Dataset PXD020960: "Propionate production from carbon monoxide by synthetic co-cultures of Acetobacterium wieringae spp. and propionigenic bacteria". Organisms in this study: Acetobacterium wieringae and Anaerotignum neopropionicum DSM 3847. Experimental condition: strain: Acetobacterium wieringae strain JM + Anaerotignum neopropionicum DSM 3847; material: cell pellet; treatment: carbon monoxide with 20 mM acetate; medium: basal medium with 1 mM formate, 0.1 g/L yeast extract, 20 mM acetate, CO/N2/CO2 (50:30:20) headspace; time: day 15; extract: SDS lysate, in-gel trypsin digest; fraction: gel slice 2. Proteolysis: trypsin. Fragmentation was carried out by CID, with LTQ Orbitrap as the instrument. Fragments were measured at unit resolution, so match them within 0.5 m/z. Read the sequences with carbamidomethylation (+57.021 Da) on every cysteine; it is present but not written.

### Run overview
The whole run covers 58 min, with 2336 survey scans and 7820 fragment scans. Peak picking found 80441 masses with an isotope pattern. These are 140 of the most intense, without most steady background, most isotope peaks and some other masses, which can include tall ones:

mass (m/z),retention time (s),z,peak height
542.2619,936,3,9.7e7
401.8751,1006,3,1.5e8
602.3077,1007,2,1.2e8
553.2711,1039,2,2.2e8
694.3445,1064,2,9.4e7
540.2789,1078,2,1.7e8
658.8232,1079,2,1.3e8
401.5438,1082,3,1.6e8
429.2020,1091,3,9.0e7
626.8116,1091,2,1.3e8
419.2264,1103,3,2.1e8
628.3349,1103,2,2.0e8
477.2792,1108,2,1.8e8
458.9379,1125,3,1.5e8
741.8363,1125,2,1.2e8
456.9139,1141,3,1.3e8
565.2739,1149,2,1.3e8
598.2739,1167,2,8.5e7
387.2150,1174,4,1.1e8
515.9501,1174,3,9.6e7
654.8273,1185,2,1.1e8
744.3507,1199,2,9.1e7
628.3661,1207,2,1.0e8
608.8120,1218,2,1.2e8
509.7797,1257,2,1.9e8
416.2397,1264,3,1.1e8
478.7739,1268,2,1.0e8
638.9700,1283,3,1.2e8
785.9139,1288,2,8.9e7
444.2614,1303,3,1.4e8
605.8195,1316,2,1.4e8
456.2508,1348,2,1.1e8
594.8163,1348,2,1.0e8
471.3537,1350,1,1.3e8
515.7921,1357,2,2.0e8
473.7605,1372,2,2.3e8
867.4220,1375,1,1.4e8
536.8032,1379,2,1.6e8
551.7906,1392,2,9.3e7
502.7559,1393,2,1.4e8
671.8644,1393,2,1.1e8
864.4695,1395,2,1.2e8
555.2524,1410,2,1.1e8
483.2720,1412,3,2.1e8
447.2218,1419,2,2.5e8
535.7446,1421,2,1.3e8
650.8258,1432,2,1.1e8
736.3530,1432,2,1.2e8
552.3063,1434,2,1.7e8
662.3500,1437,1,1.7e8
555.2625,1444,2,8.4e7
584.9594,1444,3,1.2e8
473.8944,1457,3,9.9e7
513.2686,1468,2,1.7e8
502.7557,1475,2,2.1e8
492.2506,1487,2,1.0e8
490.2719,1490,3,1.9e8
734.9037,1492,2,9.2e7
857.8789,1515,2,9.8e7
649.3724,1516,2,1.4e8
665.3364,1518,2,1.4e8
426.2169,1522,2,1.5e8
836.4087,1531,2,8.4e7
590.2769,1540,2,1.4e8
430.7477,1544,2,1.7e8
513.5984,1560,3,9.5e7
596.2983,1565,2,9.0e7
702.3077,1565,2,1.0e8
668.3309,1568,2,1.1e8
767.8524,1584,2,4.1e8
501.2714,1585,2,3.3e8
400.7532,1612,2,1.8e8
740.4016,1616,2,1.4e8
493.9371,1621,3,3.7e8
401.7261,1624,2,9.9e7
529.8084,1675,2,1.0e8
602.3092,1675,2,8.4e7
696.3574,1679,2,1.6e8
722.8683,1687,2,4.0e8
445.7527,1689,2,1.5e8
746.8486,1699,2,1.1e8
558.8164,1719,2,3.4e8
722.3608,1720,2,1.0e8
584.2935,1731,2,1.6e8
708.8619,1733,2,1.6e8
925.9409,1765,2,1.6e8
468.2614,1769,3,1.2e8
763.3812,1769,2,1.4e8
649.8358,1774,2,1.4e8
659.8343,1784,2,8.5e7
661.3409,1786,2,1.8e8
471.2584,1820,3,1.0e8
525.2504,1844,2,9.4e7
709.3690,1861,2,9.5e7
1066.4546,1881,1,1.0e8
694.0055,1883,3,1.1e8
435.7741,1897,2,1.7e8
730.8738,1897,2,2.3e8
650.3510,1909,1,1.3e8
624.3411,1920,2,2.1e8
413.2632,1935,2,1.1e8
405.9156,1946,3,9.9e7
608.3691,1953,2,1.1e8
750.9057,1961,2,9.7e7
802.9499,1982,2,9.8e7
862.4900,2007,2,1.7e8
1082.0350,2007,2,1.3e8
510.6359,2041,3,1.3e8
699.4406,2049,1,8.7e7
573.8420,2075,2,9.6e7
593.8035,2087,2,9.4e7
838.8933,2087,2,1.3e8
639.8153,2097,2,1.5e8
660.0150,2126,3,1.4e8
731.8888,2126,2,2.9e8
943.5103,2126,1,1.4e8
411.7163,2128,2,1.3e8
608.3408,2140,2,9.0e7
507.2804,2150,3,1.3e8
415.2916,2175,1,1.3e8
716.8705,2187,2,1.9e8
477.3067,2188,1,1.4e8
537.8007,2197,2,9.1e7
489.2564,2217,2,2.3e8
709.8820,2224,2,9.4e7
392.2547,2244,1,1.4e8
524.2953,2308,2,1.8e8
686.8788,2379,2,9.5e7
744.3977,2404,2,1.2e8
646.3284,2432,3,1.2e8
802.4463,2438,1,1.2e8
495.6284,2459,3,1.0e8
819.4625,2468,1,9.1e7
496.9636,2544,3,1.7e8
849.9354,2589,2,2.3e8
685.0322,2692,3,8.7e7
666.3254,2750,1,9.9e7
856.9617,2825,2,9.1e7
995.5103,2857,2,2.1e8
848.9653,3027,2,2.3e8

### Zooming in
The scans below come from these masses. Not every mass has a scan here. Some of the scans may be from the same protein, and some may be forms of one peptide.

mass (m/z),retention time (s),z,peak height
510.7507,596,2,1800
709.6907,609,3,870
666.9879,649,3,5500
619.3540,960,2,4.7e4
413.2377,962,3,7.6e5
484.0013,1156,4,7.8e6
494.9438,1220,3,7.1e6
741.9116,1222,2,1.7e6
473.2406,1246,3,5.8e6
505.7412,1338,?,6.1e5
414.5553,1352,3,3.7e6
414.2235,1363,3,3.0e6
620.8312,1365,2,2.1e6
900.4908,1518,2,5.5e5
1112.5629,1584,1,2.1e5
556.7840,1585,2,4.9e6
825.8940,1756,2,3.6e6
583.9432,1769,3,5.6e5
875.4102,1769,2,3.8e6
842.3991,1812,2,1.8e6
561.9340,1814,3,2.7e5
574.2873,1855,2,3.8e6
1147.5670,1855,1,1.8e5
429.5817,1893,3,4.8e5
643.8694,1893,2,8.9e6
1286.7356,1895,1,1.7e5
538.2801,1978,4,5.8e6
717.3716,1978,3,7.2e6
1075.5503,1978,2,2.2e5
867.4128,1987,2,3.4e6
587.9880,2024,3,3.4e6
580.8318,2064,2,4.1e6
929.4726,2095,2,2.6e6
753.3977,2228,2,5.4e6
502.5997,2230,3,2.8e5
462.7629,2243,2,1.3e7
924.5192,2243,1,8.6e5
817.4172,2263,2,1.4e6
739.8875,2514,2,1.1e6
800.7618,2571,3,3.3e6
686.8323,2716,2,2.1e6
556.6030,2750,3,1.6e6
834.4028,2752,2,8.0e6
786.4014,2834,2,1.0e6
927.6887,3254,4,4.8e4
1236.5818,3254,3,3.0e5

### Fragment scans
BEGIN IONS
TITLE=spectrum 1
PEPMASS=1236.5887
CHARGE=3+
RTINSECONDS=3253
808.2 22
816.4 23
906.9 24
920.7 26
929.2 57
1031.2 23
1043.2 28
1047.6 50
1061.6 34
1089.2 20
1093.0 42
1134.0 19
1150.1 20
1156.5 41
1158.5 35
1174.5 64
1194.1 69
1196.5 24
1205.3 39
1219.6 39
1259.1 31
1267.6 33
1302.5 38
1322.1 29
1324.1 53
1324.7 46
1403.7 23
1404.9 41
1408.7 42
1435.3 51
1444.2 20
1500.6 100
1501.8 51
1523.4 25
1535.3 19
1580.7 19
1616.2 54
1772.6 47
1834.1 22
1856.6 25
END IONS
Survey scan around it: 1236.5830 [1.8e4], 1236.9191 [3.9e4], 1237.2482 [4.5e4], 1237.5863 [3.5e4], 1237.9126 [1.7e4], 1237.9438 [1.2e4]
Ranked matches: {"TPEYGDDGILLFADCALNQNPTPAELACIAGDSAK": "probable, 90%"}
From: Phosphate acetyltransferase (pta, A0A136WB98, Anaerotignum neopropionicum)
Assignments:
1205.3	y(12)
1302.5	y(13)
1403.7	y(14)
1500.6	y(15)
808.2	y(16)^2+
1856.6	y(18)
929.2	y(18)^2+
1158.5	y(22)^2+
1194.1	y(23)^2+
1267.6	y(24)^2+
1324.1	y(25)^2+
1523.4	y(29)^2+
1061.6	b(10)
1174.5	b(11)
1047.6	b(19)^2+
1408.7	b(26)^2+
1444.2	b(27)^2+
1616.2	b(30)^2+
1156.5	b(11)-H2O
1435.3	b(27)-H2O^2+
1580.7	y(30)^2+ or b(29)^2+

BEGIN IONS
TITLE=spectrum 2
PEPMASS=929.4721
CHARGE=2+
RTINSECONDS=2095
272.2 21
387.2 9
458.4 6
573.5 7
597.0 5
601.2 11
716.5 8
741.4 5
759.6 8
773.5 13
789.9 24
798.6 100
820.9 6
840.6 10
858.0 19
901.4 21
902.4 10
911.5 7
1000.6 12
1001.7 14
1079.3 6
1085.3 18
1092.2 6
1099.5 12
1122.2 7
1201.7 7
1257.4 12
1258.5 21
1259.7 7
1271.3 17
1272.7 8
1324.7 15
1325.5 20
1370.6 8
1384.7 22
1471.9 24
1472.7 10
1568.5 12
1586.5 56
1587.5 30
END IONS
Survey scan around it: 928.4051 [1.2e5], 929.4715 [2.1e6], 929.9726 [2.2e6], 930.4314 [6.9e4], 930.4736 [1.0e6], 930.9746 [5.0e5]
Ranked matches: {"FDPQLGTVVQGEISDPR": "confident, 99%"}
From: Uncharacterized protein (FXB42_13325, A0A5D0WKW6, Acetobacterium wieringae)
Assignments:
272.2	y(2)
387.2	y(3)
716.5	y(6)
773.5	y(7)
901.4	y(8)
1000.6	y(9)
1099.5	y(10)
1257.4	y(12)
1370.6	y(13)
798.6	y(15)^2+
601.2	b(5)
759.6	b(7)
1085.3	b(10)
1271.3	b(12)
1384.7	b(13)
1471.9	b(14)
1586.5	b(15)
741.4	b(7)-H2O
573.5	a(5)
902.4	y(8) 13C
1472.7	b(14) 13C
1587.5	b(15) 13C

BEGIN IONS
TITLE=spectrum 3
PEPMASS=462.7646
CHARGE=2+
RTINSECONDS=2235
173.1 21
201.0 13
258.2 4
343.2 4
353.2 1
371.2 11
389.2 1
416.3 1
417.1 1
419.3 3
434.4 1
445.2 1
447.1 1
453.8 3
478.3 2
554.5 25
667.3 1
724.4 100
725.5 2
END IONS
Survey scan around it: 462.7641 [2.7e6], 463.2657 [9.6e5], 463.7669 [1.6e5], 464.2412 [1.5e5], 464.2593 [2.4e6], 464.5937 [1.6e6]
Ranked matches: {"SLGLPFYK": "confident, 99%"}
From: Enolase (eno, A0A1F2PII7, Acetobacterium wieringae)
Assignments:
554.5	y(4)
724.4	y(6)
419.3	y(7)^2+
201.0	b(2)
258.2	b(3)
371.2	b(4)
353.2	b(4)-H2O
173.1	a(2)
343.2	a(4)
453.8	precursor-H2O^2+
725.5	y(6) 13C

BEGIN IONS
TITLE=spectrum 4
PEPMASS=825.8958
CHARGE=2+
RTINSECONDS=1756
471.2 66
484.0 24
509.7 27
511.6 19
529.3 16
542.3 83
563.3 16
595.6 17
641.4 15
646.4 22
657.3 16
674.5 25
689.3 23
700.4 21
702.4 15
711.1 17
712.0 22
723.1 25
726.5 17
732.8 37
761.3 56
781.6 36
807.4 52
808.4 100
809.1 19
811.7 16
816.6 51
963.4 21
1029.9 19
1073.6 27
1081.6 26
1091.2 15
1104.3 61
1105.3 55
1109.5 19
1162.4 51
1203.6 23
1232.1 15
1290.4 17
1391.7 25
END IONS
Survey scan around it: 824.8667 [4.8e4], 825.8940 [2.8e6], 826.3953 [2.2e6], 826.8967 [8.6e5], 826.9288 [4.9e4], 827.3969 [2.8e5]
Ranked matches: {"GMATSVGDEGGFAPNLK": "probable, 90%"}
From: Enolase (eno, A0A1F2PII7, Acetobacterium wieringae)
Assignments:
471.2	y(4)
542.3	y(5)
689.3	y(6)
1104.3	y(11)
1203.6	y(12)
1290.4	y(13)
1391.7	y(14)
1109.5	b(12)
529.3	b(6)-H2O
1162.4	b(13)-H2O
816.6	precursor-H2O^2+

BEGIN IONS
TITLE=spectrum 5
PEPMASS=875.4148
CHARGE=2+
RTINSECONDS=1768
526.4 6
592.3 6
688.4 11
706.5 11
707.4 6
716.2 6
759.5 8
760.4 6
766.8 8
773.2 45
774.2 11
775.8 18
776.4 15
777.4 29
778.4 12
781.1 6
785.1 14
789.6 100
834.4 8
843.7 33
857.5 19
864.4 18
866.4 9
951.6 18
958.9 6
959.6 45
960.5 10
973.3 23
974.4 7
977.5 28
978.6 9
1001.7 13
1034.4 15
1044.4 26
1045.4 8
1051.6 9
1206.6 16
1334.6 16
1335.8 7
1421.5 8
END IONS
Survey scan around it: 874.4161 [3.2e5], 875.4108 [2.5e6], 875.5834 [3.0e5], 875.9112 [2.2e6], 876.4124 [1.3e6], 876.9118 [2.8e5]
Ranked matches: {"TAPHLSVASIGGDQSM[Oxidation]Y": "confident, 99%"}
From: Uncharacterized protein (FXB42_13325, A0A5D0WKW6, Acetobacterium wieringae)
Assignments:
716.2	y(6)
773.2	y(7)
973.3	y(9)
1044.4	y(10)
789.6	y(15)^2+
706.5	b(7)
777.4	b(8)
864.4	b(9)
977.5	b(10)
1034.4	b(11)
1206.6	b(13)
1334.6	b(14)
785.1	b(16)^2+
688.4	b(7)-H2O
959.6	b(10)-H2O
866.4	precursor-H2O^2+
707.4	b(7) 13C
774.2	y(7) 13C
778.4	b(8) 13C
960.5	b(10)-H2O 13C
974.4	y(9) 13C
978.6	b(10) 13C
1045.4	y(10) 13C
1335.8	b(14) 13C

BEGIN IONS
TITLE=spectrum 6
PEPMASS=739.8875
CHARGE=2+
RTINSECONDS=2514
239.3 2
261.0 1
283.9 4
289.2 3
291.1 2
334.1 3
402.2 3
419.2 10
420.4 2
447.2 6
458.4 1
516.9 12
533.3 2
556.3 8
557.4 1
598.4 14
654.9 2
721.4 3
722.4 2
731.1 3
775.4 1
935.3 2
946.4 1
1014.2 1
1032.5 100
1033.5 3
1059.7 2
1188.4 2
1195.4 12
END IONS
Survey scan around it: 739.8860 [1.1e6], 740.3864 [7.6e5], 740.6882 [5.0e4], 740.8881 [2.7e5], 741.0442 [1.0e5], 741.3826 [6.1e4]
Ranked matches: {"LGLYPCELLEGSK": "confident, 99%"}
From: CTP synthase (pyrG, A0A1F2PN26, Acetobacterium wieringae)
Assignments:
291.1	y(3)
935.3	y(8)
1032.5	y(9)
516.9	y(9)^2+
1195.4	y(10)
598.4	y(10)^2+
283.9	b(3)
447.2	b(4)
946.4	b(8)
1188.4	b(10)
402.2	y(4)-H2O
419.2	a(4)
1033.5	y(9) 13C

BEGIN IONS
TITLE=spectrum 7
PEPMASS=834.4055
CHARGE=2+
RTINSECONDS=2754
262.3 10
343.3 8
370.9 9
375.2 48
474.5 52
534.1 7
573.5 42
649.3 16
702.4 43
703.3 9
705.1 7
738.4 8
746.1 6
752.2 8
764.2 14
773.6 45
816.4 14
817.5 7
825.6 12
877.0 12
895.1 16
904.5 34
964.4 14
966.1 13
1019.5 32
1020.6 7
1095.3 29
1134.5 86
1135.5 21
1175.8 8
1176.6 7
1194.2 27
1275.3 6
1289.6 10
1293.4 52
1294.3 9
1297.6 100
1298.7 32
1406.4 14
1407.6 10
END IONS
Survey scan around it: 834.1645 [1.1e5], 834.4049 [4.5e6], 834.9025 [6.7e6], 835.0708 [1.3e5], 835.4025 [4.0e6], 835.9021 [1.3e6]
Ranked matches: {"VGDVYDDMAEVVLSR": "confident, 99%"}
From: Uncharacterized protein (FXB42_13325, A0A5D0WKW6, Acetobacterium wieringae)
Assignments:
262.3	y(2)
375.2	y(3)
474.5	y(4)
573.5	y(5)
702.4	y(6)
773.6	y(7)
904.5	y(8)
1019.5	y(9)
1134.5	y(10)
1297.6	y(11)
370.9	b(4)
534.1	b(5)
649.3	b(6)
764.2	b(7)
895.1	b(8)
1095.3	b(10)
1293.4	b(12)
1406.4	b(13)
746.1	b(7)-H2O
343.3	a(4)
825.6	precursor-H2O^2+
703.3	y(6) 13C
1020.6	y(9) 13C
1135.5	y(10) 13C
1294.3	b(12) 13C
1298.7	y(11) 13C
1407.6	b(13) 13C

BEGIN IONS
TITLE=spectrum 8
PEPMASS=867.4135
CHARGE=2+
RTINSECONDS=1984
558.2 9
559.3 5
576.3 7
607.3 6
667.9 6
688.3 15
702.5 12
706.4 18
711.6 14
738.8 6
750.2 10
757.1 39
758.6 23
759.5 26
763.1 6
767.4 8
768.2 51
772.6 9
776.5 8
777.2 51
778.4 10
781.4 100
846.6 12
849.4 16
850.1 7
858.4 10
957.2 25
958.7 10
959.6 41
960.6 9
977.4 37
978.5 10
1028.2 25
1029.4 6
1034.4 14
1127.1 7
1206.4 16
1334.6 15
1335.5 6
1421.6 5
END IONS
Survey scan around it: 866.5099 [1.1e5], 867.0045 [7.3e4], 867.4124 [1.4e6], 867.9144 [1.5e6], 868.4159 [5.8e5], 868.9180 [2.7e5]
Relative to scan 5, this peptide measures about 16.00 Da lighter. The peaks in common include that scan's b(7), b(8), b(10), b(11), b(13) and b(14). Shifted by that mass, divided by the ion's charge: scan 5's y(7) to 757.1, y(9) to 957.2, y(10) to 1028.2, y(15)^2+ to 781.4.
Ranked matches: {"TAPHLSVASIGGDQSMY": "confident, 99%"}
From: Uncharacterized protein (FXB42_13325, A0A5D0WKW6, Acetobacterium wieringae)
Assignments:
757.1	y(7)
957.2	y(9)
1028.2	y(10)
781.4	y(15)^2+
607.3	b(6)
706.4	b(7)
777.2	b(8)
977.4	b(10)
1034.4	b(11)
1206.4	b(13)
1334.6	b(14)
667.9	b(14)^2+
1421.6	b(15)
688.3	b(7)-H2O
858.4	precursor-H2O^2+
978.5	b(10) 13C
1029.4	y(10) 13C
1335.5	b(14) 13C

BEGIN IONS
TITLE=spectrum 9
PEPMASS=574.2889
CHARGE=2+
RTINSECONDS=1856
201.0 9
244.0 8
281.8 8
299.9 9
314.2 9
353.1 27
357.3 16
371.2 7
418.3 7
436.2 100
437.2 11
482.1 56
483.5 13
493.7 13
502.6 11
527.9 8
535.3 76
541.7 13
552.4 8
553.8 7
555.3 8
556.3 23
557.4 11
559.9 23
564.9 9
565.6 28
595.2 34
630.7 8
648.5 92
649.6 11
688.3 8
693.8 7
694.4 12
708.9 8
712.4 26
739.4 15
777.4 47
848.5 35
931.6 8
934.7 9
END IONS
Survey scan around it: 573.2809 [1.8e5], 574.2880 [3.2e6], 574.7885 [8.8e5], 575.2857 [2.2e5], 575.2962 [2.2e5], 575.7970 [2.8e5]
Ranked matches: {"EGLAELVCEK": "confident, 99%"}
From: CTP synthase (pyrG, A0A1F2PN26, Acetobacterium wieringae)
Assignments:
436.2	y(3)
535.3	y(4)
648.5	y(5)
777.4	y(6)
848.5	y(7)
371.2	b(4)
712.4	b(7)
418.3	y(3)-H2O
694.4	b(7)-H2O
565.6	precursor-H2O^2+
437.2	y(3) 13C
649.6	y(5) 13C

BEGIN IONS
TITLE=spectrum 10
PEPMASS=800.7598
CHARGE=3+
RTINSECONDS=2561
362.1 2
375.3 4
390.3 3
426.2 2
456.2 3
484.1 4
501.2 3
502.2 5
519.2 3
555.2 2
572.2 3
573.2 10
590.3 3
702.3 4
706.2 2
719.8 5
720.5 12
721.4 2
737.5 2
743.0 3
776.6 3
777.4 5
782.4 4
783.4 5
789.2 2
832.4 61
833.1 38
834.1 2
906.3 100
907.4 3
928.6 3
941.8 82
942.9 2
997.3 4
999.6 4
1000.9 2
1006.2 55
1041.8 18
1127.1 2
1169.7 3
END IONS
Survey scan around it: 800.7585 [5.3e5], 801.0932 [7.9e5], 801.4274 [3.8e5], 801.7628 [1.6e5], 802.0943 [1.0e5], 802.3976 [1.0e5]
Ranked matches: {"FGNAEAFGPVLQGIAKPVNDLSR": "confident, 99%"}
From: Phosphate acetyltransferase (pta, A0A136WB98, Anaerotignum neopropionicum)
Assignments:
375.3	y(3)
928.6	y(8)
999.6	y(9)
1169.7	y(11)
832.4	y(16)^2+
906.3	y(17)^2+
941.8	y(18)^2+
1006.2	y(19)^2+
1041.8	y(20)^2+
390.3	b(4)
519.2	b(5)
590.3	b(6)
782.4	y(7)-H2O
501.2	b(5)-H2O
502.2	b(5)-NH3
572.2	b(6)-H2O
573.2	b(6)-NH3
720.5	b(7)-NH3
777.4	b(8)-NH3
721.4	b(7)-NH3 13C

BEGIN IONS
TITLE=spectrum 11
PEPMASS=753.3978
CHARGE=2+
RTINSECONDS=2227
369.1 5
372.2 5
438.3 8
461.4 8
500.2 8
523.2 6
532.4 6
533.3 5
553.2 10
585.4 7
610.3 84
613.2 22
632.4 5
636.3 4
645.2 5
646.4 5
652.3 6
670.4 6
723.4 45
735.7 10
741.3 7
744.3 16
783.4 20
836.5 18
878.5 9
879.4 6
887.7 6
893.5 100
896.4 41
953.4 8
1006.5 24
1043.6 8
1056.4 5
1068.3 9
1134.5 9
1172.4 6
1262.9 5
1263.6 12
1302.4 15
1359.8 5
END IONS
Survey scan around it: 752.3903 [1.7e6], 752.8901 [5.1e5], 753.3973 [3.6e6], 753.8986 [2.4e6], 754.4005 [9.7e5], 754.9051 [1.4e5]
Ranked matches: {"IEEQLGLLGDYAGK": "confident, 99%"}
From: Enolase (eno, A0A1F2PII7, Acetobacterium wieringae)
Assignments:
438.3	y(4)
553.2	y(5)
610.3	y(6)
723.4	y(7)
836.5	y(8)
893.5	y(9)
1006.5	y(10)
1134.5	y(11)
1263.6	y(12)
632.4	y(12)^2+
372.2	b(3)
500.2	b(4)
613.2	b(5)
670.4	b(6)
783.4	b(7)
896.4	b(8)
953.4	b(9)
1068.3	b(10)
1302.4	b(12)
1359.8	b(13)
652.3	b(6)-H2O
878.5	b(8)-H2O
585.4	a(5)
744.3	precursor-H2O^2+

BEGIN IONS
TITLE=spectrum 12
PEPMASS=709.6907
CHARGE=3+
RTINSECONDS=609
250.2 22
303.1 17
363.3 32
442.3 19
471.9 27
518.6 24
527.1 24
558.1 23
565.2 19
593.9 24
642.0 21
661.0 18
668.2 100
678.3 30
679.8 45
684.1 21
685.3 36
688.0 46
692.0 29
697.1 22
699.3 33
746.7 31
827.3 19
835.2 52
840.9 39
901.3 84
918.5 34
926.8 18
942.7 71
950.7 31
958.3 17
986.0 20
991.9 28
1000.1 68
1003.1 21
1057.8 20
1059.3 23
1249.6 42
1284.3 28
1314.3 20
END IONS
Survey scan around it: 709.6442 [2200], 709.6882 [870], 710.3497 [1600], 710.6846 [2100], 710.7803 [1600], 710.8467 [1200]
Ranked matches: {"KVVDQEQDDQPVNQNDKK": "probable, 90%"}
From: DUF2334 domain-containing protein (ACWI_12200, A0A1F2PKT6, Acetobacterium wieringae)
Assignments:
746.7	y(6)
942.7	y(8)
901.3	y(15)^2+
950.7	y(16)^2+
1000.1	y(17)^2+
442.3	b(4)
1057.8	b(9)
527.1	y(9)-H2O^2+
471.9	b(8)^2+ or y(8)^2+
642.0	b(11)^2+ or y(11)-H2O^2+

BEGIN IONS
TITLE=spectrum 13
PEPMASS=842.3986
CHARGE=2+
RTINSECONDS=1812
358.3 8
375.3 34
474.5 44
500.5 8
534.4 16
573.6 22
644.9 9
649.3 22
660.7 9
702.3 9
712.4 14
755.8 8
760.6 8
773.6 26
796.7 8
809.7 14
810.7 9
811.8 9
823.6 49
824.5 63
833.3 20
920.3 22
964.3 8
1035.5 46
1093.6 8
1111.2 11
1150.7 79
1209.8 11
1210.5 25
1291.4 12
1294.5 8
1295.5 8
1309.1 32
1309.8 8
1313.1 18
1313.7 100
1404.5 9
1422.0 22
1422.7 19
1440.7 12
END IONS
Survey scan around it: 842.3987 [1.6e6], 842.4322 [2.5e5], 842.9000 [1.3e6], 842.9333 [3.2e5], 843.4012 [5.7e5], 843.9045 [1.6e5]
Compared with scan 7, the neutral mass is about 15.99 Da heavier. Shared peaks include scan 7's b(5), b(6), y(3), y(4), y(5), y(6) and y(7). Moved by the same mass: that scan's b(12) to 1309.8, b(13) to 1422.7, y(8) to 920.3, y(9) to 1035.5, y(10) to 1150.7.
Ranked matches: {"VGDVYDDM[Oxidation]AEVVLSR": "confident, 99%"}
From: Uncharacterized protein (FXB42_13325, A0A5D0WKW6, Acetobacterium wieringae)
Assignments:
375.3	y(3)
474.5	y(4)
573.6	y(5)
702.3	y(6)
773.6	y(7)
920.3	y(8)
1035.5	y(9)
1150.7	y(10)
1313.7	y(11)
534.4	b(5)
649.3	b(6)
1210.5	b(11)
1309.8	b(12)
1422.7	b(13)
358.3	y(3)-NH3
964.3	b(9)-H2O
1093.6	b(10)-H2O
833.3	precursor-H2O^2+

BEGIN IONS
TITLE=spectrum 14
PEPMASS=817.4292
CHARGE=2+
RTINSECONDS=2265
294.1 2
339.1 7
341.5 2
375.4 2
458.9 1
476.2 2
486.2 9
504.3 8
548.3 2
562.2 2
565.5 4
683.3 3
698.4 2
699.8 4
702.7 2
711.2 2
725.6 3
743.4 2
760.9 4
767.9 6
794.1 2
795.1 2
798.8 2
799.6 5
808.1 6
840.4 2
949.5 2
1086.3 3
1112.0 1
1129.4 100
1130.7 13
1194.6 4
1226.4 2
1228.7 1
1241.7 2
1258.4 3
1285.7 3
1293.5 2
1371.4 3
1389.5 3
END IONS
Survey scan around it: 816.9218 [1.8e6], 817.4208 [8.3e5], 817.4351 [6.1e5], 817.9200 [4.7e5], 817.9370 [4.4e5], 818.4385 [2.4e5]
Ranked matches: {"VQLVGDDIFVTNTGR": "probable, 90%"}
From: Enolase (eno, A0A1F2PII7, Acetobacterium wieringae)
Assignments:
548.3	y(5)
794.1	y(7)
1194.6	y(11)
1293.5	y(12)
767.9	y(14)^2+
1086.3	b(10)
1389.5	y(13)-NH3

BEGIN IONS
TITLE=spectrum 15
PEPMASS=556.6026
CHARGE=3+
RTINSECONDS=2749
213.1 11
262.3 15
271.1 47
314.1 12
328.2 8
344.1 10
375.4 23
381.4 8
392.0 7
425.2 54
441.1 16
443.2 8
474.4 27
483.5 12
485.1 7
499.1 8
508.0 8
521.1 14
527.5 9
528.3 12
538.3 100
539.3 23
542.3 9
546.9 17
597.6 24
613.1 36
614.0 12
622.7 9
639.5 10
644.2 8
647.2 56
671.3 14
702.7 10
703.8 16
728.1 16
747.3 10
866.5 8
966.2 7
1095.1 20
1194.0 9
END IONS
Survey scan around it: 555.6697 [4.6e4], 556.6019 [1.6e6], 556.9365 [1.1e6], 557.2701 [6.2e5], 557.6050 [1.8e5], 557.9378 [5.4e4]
Same neutral mass as scan 7, in a different charge state and at about the same time. Shared peaks include scan 7's y(2), y(3), y(4) and y(6).
Ranked matches: {"VGDVYDDMAEVVLSR": "probable, 90%"}
From: Uncharacterized protein (FXB42_13325, A0A5D0WKW6, Acetobacterium wieringae)
Assignments:
262.3	y(2)
375.4	y(3)
474.4	y(4)
702.7	y(6)
647.2	b(12)^2+
703.8	b(13)^2+

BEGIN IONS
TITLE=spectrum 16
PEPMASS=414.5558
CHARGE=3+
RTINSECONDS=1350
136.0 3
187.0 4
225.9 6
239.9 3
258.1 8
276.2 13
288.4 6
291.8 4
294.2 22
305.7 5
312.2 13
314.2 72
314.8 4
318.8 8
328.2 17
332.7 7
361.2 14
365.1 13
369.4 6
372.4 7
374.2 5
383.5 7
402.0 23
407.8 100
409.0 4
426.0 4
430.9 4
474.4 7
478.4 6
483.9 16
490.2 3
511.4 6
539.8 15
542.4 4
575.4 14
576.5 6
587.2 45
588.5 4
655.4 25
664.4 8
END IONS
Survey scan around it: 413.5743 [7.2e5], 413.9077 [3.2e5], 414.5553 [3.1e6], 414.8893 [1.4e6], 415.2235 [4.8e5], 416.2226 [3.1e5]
Ranked matches: {"YGIHAIPVDEK": "confident, 99%"}
From: Uncharacterized protein (FXB42_13325, A0A5D0WKW6, Acetobacterium wieringae)
Assignments:
276.2	y(2)
490.2	y(4)
587.2	y(5)
294.2	y(5)^2+
511.4	y(9)^2+
542.4	b(5)
655.4	b(6)
328.2	b(6)^2+
483.9	b(9)^2+
258.1	y(2)-H2O
374.2	y(3)-NH3
539.8	y(10)^2+ or b(10)-H2O^2+

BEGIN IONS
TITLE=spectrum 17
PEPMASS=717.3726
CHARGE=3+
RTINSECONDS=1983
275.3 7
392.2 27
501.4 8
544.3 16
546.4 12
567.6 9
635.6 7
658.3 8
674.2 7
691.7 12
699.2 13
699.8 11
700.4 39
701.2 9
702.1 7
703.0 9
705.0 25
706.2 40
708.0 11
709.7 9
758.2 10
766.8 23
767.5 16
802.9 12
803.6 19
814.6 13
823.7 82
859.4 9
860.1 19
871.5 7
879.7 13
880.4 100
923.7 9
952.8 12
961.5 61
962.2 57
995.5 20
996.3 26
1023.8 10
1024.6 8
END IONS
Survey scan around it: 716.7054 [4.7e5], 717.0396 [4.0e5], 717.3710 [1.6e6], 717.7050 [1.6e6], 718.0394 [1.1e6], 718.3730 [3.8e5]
Ranked matches: {"NNYLIDEGIKIDGDSLDKK": "probable, 90%"}
From: Uncharacterized protein (FXB42_13325, A0A5D0WKW6, Acetobacterium wieringae)
Assignments:
275.3	y(2)
709.7	y(13)^2+
766.8	y(14)^2+
823.7	y(15)^2+
880.4	y(16)^2+
961.5	y(17)^2+
392.2	b(3)
859.4	y(8)-H2O
700.4	y(13)-H2O^2+
814.6	y(15)-H2O^2+

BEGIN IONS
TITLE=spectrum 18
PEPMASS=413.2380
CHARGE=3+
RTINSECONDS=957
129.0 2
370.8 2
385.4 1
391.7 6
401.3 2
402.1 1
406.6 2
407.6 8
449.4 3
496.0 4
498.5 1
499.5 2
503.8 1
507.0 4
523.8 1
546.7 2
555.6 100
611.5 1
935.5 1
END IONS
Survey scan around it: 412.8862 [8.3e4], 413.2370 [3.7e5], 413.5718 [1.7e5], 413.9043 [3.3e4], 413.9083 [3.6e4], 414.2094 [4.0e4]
Ranked matches: {"KPDRLENPIR": "confident, 99%"}
From: Uncharacterized protein (FXB42_13325, A0A5D0WKW6, Acetobacterium wieringae)
Assignments:
449.4	y(7)^2+
507.0	y(8)^2+
555.6	y(9)^2+
407.6	precursor-H2O^3+

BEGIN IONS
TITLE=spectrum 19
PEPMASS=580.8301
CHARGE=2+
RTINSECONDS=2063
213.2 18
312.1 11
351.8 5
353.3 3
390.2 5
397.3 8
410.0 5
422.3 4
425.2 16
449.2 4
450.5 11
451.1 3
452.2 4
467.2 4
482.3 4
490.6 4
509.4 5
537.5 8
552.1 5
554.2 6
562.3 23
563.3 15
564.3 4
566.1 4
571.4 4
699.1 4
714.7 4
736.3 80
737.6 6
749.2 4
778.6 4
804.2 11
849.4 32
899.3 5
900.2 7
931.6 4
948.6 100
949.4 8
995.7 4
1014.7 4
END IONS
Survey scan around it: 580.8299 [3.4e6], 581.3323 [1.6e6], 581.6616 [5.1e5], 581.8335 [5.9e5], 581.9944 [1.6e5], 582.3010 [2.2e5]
Ranked matches: {"VIVLPESFEK": "probable, 90%"}
From: Phosphate acetyltransferase (pta, A0A136WB98, Anaerotignum neopropionicum)
Assignments:
736.3	y(6)
849.4	y(7)
948.6	y(8)
213.2	b(2)
312.1	b(3)
425.2	b(4)
1014.7	b(9)
931.6	y(8)-NH3
397.3	a(4)
949.4	y(8) 13C

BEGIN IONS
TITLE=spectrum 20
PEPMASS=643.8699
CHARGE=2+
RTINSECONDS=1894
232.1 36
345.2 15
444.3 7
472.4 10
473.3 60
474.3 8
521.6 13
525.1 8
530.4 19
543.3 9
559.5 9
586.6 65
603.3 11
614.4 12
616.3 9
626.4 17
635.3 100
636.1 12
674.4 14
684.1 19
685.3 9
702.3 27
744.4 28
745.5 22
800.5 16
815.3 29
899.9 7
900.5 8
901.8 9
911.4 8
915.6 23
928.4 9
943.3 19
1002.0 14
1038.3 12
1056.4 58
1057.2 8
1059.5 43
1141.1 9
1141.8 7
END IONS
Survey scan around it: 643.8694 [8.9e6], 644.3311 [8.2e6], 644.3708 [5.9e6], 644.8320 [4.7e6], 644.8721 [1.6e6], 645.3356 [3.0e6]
Ranked matches: {"GIDTGVANSILVK": "confident, 99%"}
From: Enolase (eno, A0A1F2PII7, Acetobacterium wieringae)
Assignments:
472.4	y(4)
559.5	y(5)
744.4	y(7)
900.5	y(9)
444.3	b(5)
543.3	b(6)
614.4	b(7)
815.3	b(9)
928.4	b(10)
911.4	b(10)-NH3
635.3	precursor-H2O^2+

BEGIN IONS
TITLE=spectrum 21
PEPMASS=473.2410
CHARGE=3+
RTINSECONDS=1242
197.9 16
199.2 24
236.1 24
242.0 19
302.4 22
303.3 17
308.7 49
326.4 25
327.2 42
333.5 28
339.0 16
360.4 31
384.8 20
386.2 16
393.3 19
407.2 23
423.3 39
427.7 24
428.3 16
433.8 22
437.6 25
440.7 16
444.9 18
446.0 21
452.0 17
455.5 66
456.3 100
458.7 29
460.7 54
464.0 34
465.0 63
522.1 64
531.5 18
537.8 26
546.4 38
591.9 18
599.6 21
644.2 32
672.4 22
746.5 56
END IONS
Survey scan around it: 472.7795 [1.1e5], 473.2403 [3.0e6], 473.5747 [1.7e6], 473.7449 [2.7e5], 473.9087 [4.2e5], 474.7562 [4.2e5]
Ranked matches: no peptide assigned

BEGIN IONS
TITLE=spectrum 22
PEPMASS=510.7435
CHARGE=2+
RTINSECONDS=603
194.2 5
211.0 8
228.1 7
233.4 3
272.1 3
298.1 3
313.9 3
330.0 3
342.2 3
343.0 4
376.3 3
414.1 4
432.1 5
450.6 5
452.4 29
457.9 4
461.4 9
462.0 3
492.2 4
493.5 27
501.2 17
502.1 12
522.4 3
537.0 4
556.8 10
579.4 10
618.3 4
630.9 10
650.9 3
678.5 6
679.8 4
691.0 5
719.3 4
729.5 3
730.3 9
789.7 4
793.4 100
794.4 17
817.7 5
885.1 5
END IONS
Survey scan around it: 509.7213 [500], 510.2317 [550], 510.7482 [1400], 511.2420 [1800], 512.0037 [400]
Ranked matches: {"VQDVM[Oxidation]QER": "confident, 99%"}
From: Uncharacterized protein (FXB42_13325, A0A5D0WKW6, Acetobacterium wieringae)
Assignments:
432.1	y(3)
579.4	y(4)
678.5	y(5)
793.4	y(6)
461.4	y(7)^2+
228.1	b(2)
343.0	b(3)
452.4	y(7)-H2O^2+
211.0	b(2)-NH3
794.4	y(6) 13C

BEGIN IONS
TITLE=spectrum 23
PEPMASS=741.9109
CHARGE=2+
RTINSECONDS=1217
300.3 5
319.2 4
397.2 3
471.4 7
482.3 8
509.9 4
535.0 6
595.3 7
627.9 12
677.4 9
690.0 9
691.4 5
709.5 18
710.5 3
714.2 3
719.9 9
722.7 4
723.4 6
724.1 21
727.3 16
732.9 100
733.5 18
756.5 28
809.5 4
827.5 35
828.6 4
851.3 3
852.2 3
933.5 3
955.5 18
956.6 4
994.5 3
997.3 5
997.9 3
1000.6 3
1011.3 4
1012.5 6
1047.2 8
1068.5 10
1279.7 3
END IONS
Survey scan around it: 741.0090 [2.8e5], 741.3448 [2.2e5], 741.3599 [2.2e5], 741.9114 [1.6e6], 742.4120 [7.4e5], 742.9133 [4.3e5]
Ranked matches: {"EVGELKAPTSPVAGK": "confident, 99%"}
From: Phosphate acetyltransferase (pta, A0A136WB98, Anaerotignum neopropionicum)
Assignments:
471.4	y(5)
756.5	y(8)
827.5	y(9)
955.5	y(10)
1068.5	y(11)
535.0	y(11)^2+
627.9	y(13)^2+
677.4	y(14)^2+
727.3	b(7)
1012.5	b(10)
1279.7	b(13)
809.5	y(9)-H2O
397.2	b(4)-H2O
709.5	b(7)-H2O
994.5	b(10)-H2O
732.9	precursor-H2O^2+
828.6	y(9) 13C
956.6	y(10) 13C

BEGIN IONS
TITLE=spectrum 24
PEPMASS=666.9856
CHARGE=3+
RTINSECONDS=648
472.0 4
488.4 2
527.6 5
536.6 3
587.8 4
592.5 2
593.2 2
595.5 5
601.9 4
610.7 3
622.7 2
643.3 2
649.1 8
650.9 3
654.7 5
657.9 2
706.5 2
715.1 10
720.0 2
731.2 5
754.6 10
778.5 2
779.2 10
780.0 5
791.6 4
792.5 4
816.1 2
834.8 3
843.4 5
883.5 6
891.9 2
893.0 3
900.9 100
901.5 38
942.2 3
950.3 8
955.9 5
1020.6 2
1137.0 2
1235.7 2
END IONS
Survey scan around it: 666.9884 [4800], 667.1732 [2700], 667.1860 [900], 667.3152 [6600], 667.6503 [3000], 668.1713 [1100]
Ranked matches: {"VVDQEQDDQPVNQNDKK": "confident, 99%"}
From: DUF2334 domain-containing protein (ACWI_12200, A0A1F2PKT6, Acetobacterium wieringae)
Assignments:
472.0	y(8)^2+
593.2	y(10)^2+
650.9	y(11)^2+
715.1	y(12)^2+
779.2	y(13)^2+
843.4	y(14)^2+
900.9	y(15)^2+
950.3	y(16)^2+

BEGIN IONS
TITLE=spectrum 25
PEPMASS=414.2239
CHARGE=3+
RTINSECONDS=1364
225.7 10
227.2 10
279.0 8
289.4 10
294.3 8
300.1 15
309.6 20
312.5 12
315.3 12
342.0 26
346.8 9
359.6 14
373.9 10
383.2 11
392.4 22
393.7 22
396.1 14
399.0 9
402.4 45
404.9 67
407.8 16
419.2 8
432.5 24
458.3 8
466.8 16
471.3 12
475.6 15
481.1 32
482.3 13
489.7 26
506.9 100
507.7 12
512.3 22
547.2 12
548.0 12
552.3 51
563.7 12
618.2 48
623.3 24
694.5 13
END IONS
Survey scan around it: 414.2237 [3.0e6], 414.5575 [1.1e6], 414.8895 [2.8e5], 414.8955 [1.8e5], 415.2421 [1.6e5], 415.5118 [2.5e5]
Ranked matches: {"KYFLAGEGVEK": "probable, 95%"}
From: Enolase (eno, A0A1F2PII7, Acetobacterium wieringae)
Assignments:
618.2	y(6)
309.6	y(6)^2+
475.6	y(9)^2+
552.3	b(4)
623.3	b(5)
312.5	b(5)^2+
404.9	b(7)^2+

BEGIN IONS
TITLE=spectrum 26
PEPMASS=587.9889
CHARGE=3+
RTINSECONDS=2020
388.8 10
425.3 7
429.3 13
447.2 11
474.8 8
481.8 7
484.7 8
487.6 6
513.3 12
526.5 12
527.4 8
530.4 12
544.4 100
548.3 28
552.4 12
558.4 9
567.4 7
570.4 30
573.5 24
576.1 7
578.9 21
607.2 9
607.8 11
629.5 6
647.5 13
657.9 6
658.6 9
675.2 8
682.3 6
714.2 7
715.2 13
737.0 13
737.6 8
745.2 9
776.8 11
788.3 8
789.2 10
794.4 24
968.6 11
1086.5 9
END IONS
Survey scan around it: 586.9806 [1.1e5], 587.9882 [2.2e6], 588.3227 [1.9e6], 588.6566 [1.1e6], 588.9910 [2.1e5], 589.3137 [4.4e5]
Ranked matches: {"KVQLVGDDIFVTNTGR": "probable, 90%"}
From: Enolase (eno, A0A1F2PII7, Acetobacterium wieringae)
Assignments:
447.2	y(4)
548.3	y(5)
794.4	y(7)
968.6	b(9)
484.7	b(9)^2+
558.4	b(10)^2+
607.8	b(11)^2+
658.6	b(12)^2+
629.5	y(6)-H2O
647.5	y(12)^2+ or y(6)

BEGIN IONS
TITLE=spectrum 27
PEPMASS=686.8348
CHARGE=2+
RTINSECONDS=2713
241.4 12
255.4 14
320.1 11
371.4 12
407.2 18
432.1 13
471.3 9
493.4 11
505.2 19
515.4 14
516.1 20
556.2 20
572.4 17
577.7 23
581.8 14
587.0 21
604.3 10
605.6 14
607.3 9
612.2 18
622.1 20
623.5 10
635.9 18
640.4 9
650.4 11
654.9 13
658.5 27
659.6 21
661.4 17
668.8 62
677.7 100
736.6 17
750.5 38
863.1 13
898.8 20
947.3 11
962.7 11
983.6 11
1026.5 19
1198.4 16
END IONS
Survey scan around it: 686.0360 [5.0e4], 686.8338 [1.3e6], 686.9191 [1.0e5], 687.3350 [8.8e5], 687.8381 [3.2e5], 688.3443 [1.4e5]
Ranked matches: {"MNTYIEDIFAR": "probable, 90%"}
From: Enolase (eno, A0A1F2PII7, Acetobacterium wieringae)
Assignments:
750.5	y(6)
432.1	y(7)^2+
1026.5	y(8)
1198.4	b(10)
604.3	y(5)-NH3
677.7	precursor-H2O^2+

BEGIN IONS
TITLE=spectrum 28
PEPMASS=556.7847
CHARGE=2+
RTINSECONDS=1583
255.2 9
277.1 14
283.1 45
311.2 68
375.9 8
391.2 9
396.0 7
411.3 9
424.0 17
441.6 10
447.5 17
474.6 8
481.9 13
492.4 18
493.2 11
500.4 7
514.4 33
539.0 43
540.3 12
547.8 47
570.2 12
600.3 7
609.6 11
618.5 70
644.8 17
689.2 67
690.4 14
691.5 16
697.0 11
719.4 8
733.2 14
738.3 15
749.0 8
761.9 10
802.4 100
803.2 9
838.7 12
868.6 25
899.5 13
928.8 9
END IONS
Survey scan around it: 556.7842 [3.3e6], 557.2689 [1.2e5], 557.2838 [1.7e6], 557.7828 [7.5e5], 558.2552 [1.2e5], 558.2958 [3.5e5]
Ranked matches: {"YFLAGEGVEK": "probable, 90%"}
From: Enolase (eno, A0A1F2PII7, Acetobacterium wieringae)
Assignments:
618.5	y(6)
689.2	y(7)
802.4	y(8)
311.2	b(2)
424.0	b(3)
738.3	b(7)
600.3	y(6)-H2O
283.1	a(2)
396.0	a(3)
547.8	precursor-H2O^2+
803.2	y(8) 13C

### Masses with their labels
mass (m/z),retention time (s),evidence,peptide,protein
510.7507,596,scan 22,VQDVM[Oxidation]QER,Uncharacterized protein (A0A5D0WKW6)
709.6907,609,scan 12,KVVDQEQDDQPVNQNDKK,DUF2334 domain-containing protein (A0A1F2PKT6)
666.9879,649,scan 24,VVDQEQDDQPVNQNDKK,DUF2334 domain-containing protein (A0A1F2PKT6)
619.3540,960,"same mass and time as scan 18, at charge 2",KPDRLENPIR,Uncharacterized protein (A0A5D0WKW6)
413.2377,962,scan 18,KPDRLENPIR,Uncharacterized protein (A0A5D0WKW6)
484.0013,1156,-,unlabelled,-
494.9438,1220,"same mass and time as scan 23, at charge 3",EVGELKAPTSPVAGK,pta
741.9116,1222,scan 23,EVGELKAPTSPVAGK,pta
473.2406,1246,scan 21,unlabelled,-
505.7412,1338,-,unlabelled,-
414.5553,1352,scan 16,YGIHAIPVDEK,Uncharacterized protein (A0A5D0WKW6)
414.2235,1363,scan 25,KYFLAGEGVEK,eno
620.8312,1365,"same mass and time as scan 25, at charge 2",KYFLAGEGVEK,eno
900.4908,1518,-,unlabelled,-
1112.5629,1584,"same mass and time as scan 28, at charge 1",YFLAGEGVEK,eno
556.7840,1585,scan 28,YFLAGEGVEK,eno
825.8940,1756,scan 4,GMATSVGDEGGFAPNLK,eno
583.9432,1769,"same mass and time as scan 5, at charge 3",TAPHLSVASIGGDQSM[Oxidation]Y,Uncharacterized protein (A0A5D0WKW6)
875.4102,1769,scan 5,TAPHLSVASIGGDQSM[Oxidation]Y,Uncharacterized protein (A0A5D0WKW6)
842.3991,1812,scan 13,VGDVYDDM[Oxidation]AEVVLSR,Uncharacterized protein (A0A5D0WKW6)
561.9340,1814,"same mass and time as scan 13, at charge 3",VGDVYDDM[Oxidation]AEVVLSR,Uncharacterized protein (A0A5D0WKW6)
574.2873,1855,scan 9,EGLAELVCEK,pyrG
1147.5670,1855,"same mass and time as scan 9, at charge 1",EGLAELVCEK,pyrG
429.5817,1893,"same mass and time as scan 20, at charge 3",GIDTGVANSILVK,eno
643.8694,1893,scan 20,GIDTGVANSILVK,eno
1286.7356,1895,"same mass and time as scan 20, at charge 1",GIDTGVANSILVK,eno
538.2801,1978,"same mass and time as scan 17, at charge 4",NNYLIDEGIKIDGDSLDKK,Uncharacterized protein (A0A5D0WKW6)
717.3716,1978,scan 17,NNYLIDEGIKIDGDSLDKK,Uncharacterized protein (A0A5D0WKW6)
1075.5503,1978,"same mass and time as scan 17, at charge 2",NNYLIDEGIKIDGDSLDKK,Uncharacterized protein (A0A5D0WKW6)
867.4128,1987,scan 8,TAPHLSVASIGGDQSMY,Uncharacterized protein (A0A5D0WKW6)
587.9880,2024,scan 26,KVQLVGDDIFVTNTGR,eno
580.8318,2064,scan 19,VIVLPESFEK,pta
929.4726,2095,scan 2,FDPQLGTVVQGEISDPR,Uncharacterized protein (A0A5D0WKW6)
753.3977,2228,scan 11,IEEQLGLLGDYAGK,eno
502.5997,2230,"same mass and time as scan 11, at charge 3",IEEQLGLLGDYAGK,eno
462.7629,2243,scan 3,SLGLPFYK,eno
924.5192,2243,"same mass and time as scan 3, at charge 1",SLGLPFYK,eno
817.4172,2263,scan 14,VQLVGDDIFVTNTGR,eno
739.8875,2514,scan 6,LGLYPCELLEGSK,pyrG
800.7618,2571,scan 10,FGNAEAFGPVLQGIAKPVNDLSR,pta
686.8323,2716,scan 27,MNTYIEDIFAR,eno
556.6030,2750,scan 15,VGDVYDDMAEVVLSR,Uncharacterized protein (A0A5D0WKW6)
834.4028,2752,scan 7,VGDVYDDMAEVVLSR,Uncharacterized protein (A0A5D0WKW6)
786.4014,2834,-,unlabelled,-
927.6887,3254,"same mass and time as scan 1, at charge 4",TPEYGDDGILLFADCALNQNPTPAELACIAGDSAK,pta
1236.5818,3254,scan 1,TPEYGDDGILLFADCALNQNPTPAELACIAGDSAK,pta

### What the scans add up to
- Scans 1, 10, 19 and 23: 4 peptides of Phosphate acetyltransferase (pta, A0A136WB98, Anaerotignum neopropionicum). These scans cover residues 83-92, 224-258, 318-332 and 354-376 of its 399 residues.
- Scans 2, 5, 7, 8, 13, 15, 16, 17, 18 and 22: 7 peptides of Uncharacterized protein (FXB42_13325, A0A5D0WKW6, Acetobacterium wieringae). These scans cover residues 32-41, 146-156, 169-185, 240-258, 264-271 and 323-354 of its 378 residues.
- Scans 3, 4, 11, 14, 20, 25, 26, 27 and 28: 9 peptides of Enolase (eno, A0A1F2PII7, Acetobacterium wieringae). These scans cover residues 1-11, 125-132, 197-213, 255-265, 308-323, 327-339 and 409-422 of its 429 residues.
- Scans 6 and 9: 2 peptides of CTP synthase (pyrG, A0A1F2PN26, Acetobacterium wieringae). These scans cover residues 256-265 and 434-446 of its 534 residues.
- Scans 12 and 24: 2 peptides of DUF2334 domain-containing protein (ACWI_12200, A0A1F2PKT6, Acetobacterium wieringae). These scans cover residues 513-530 of its 535 residues.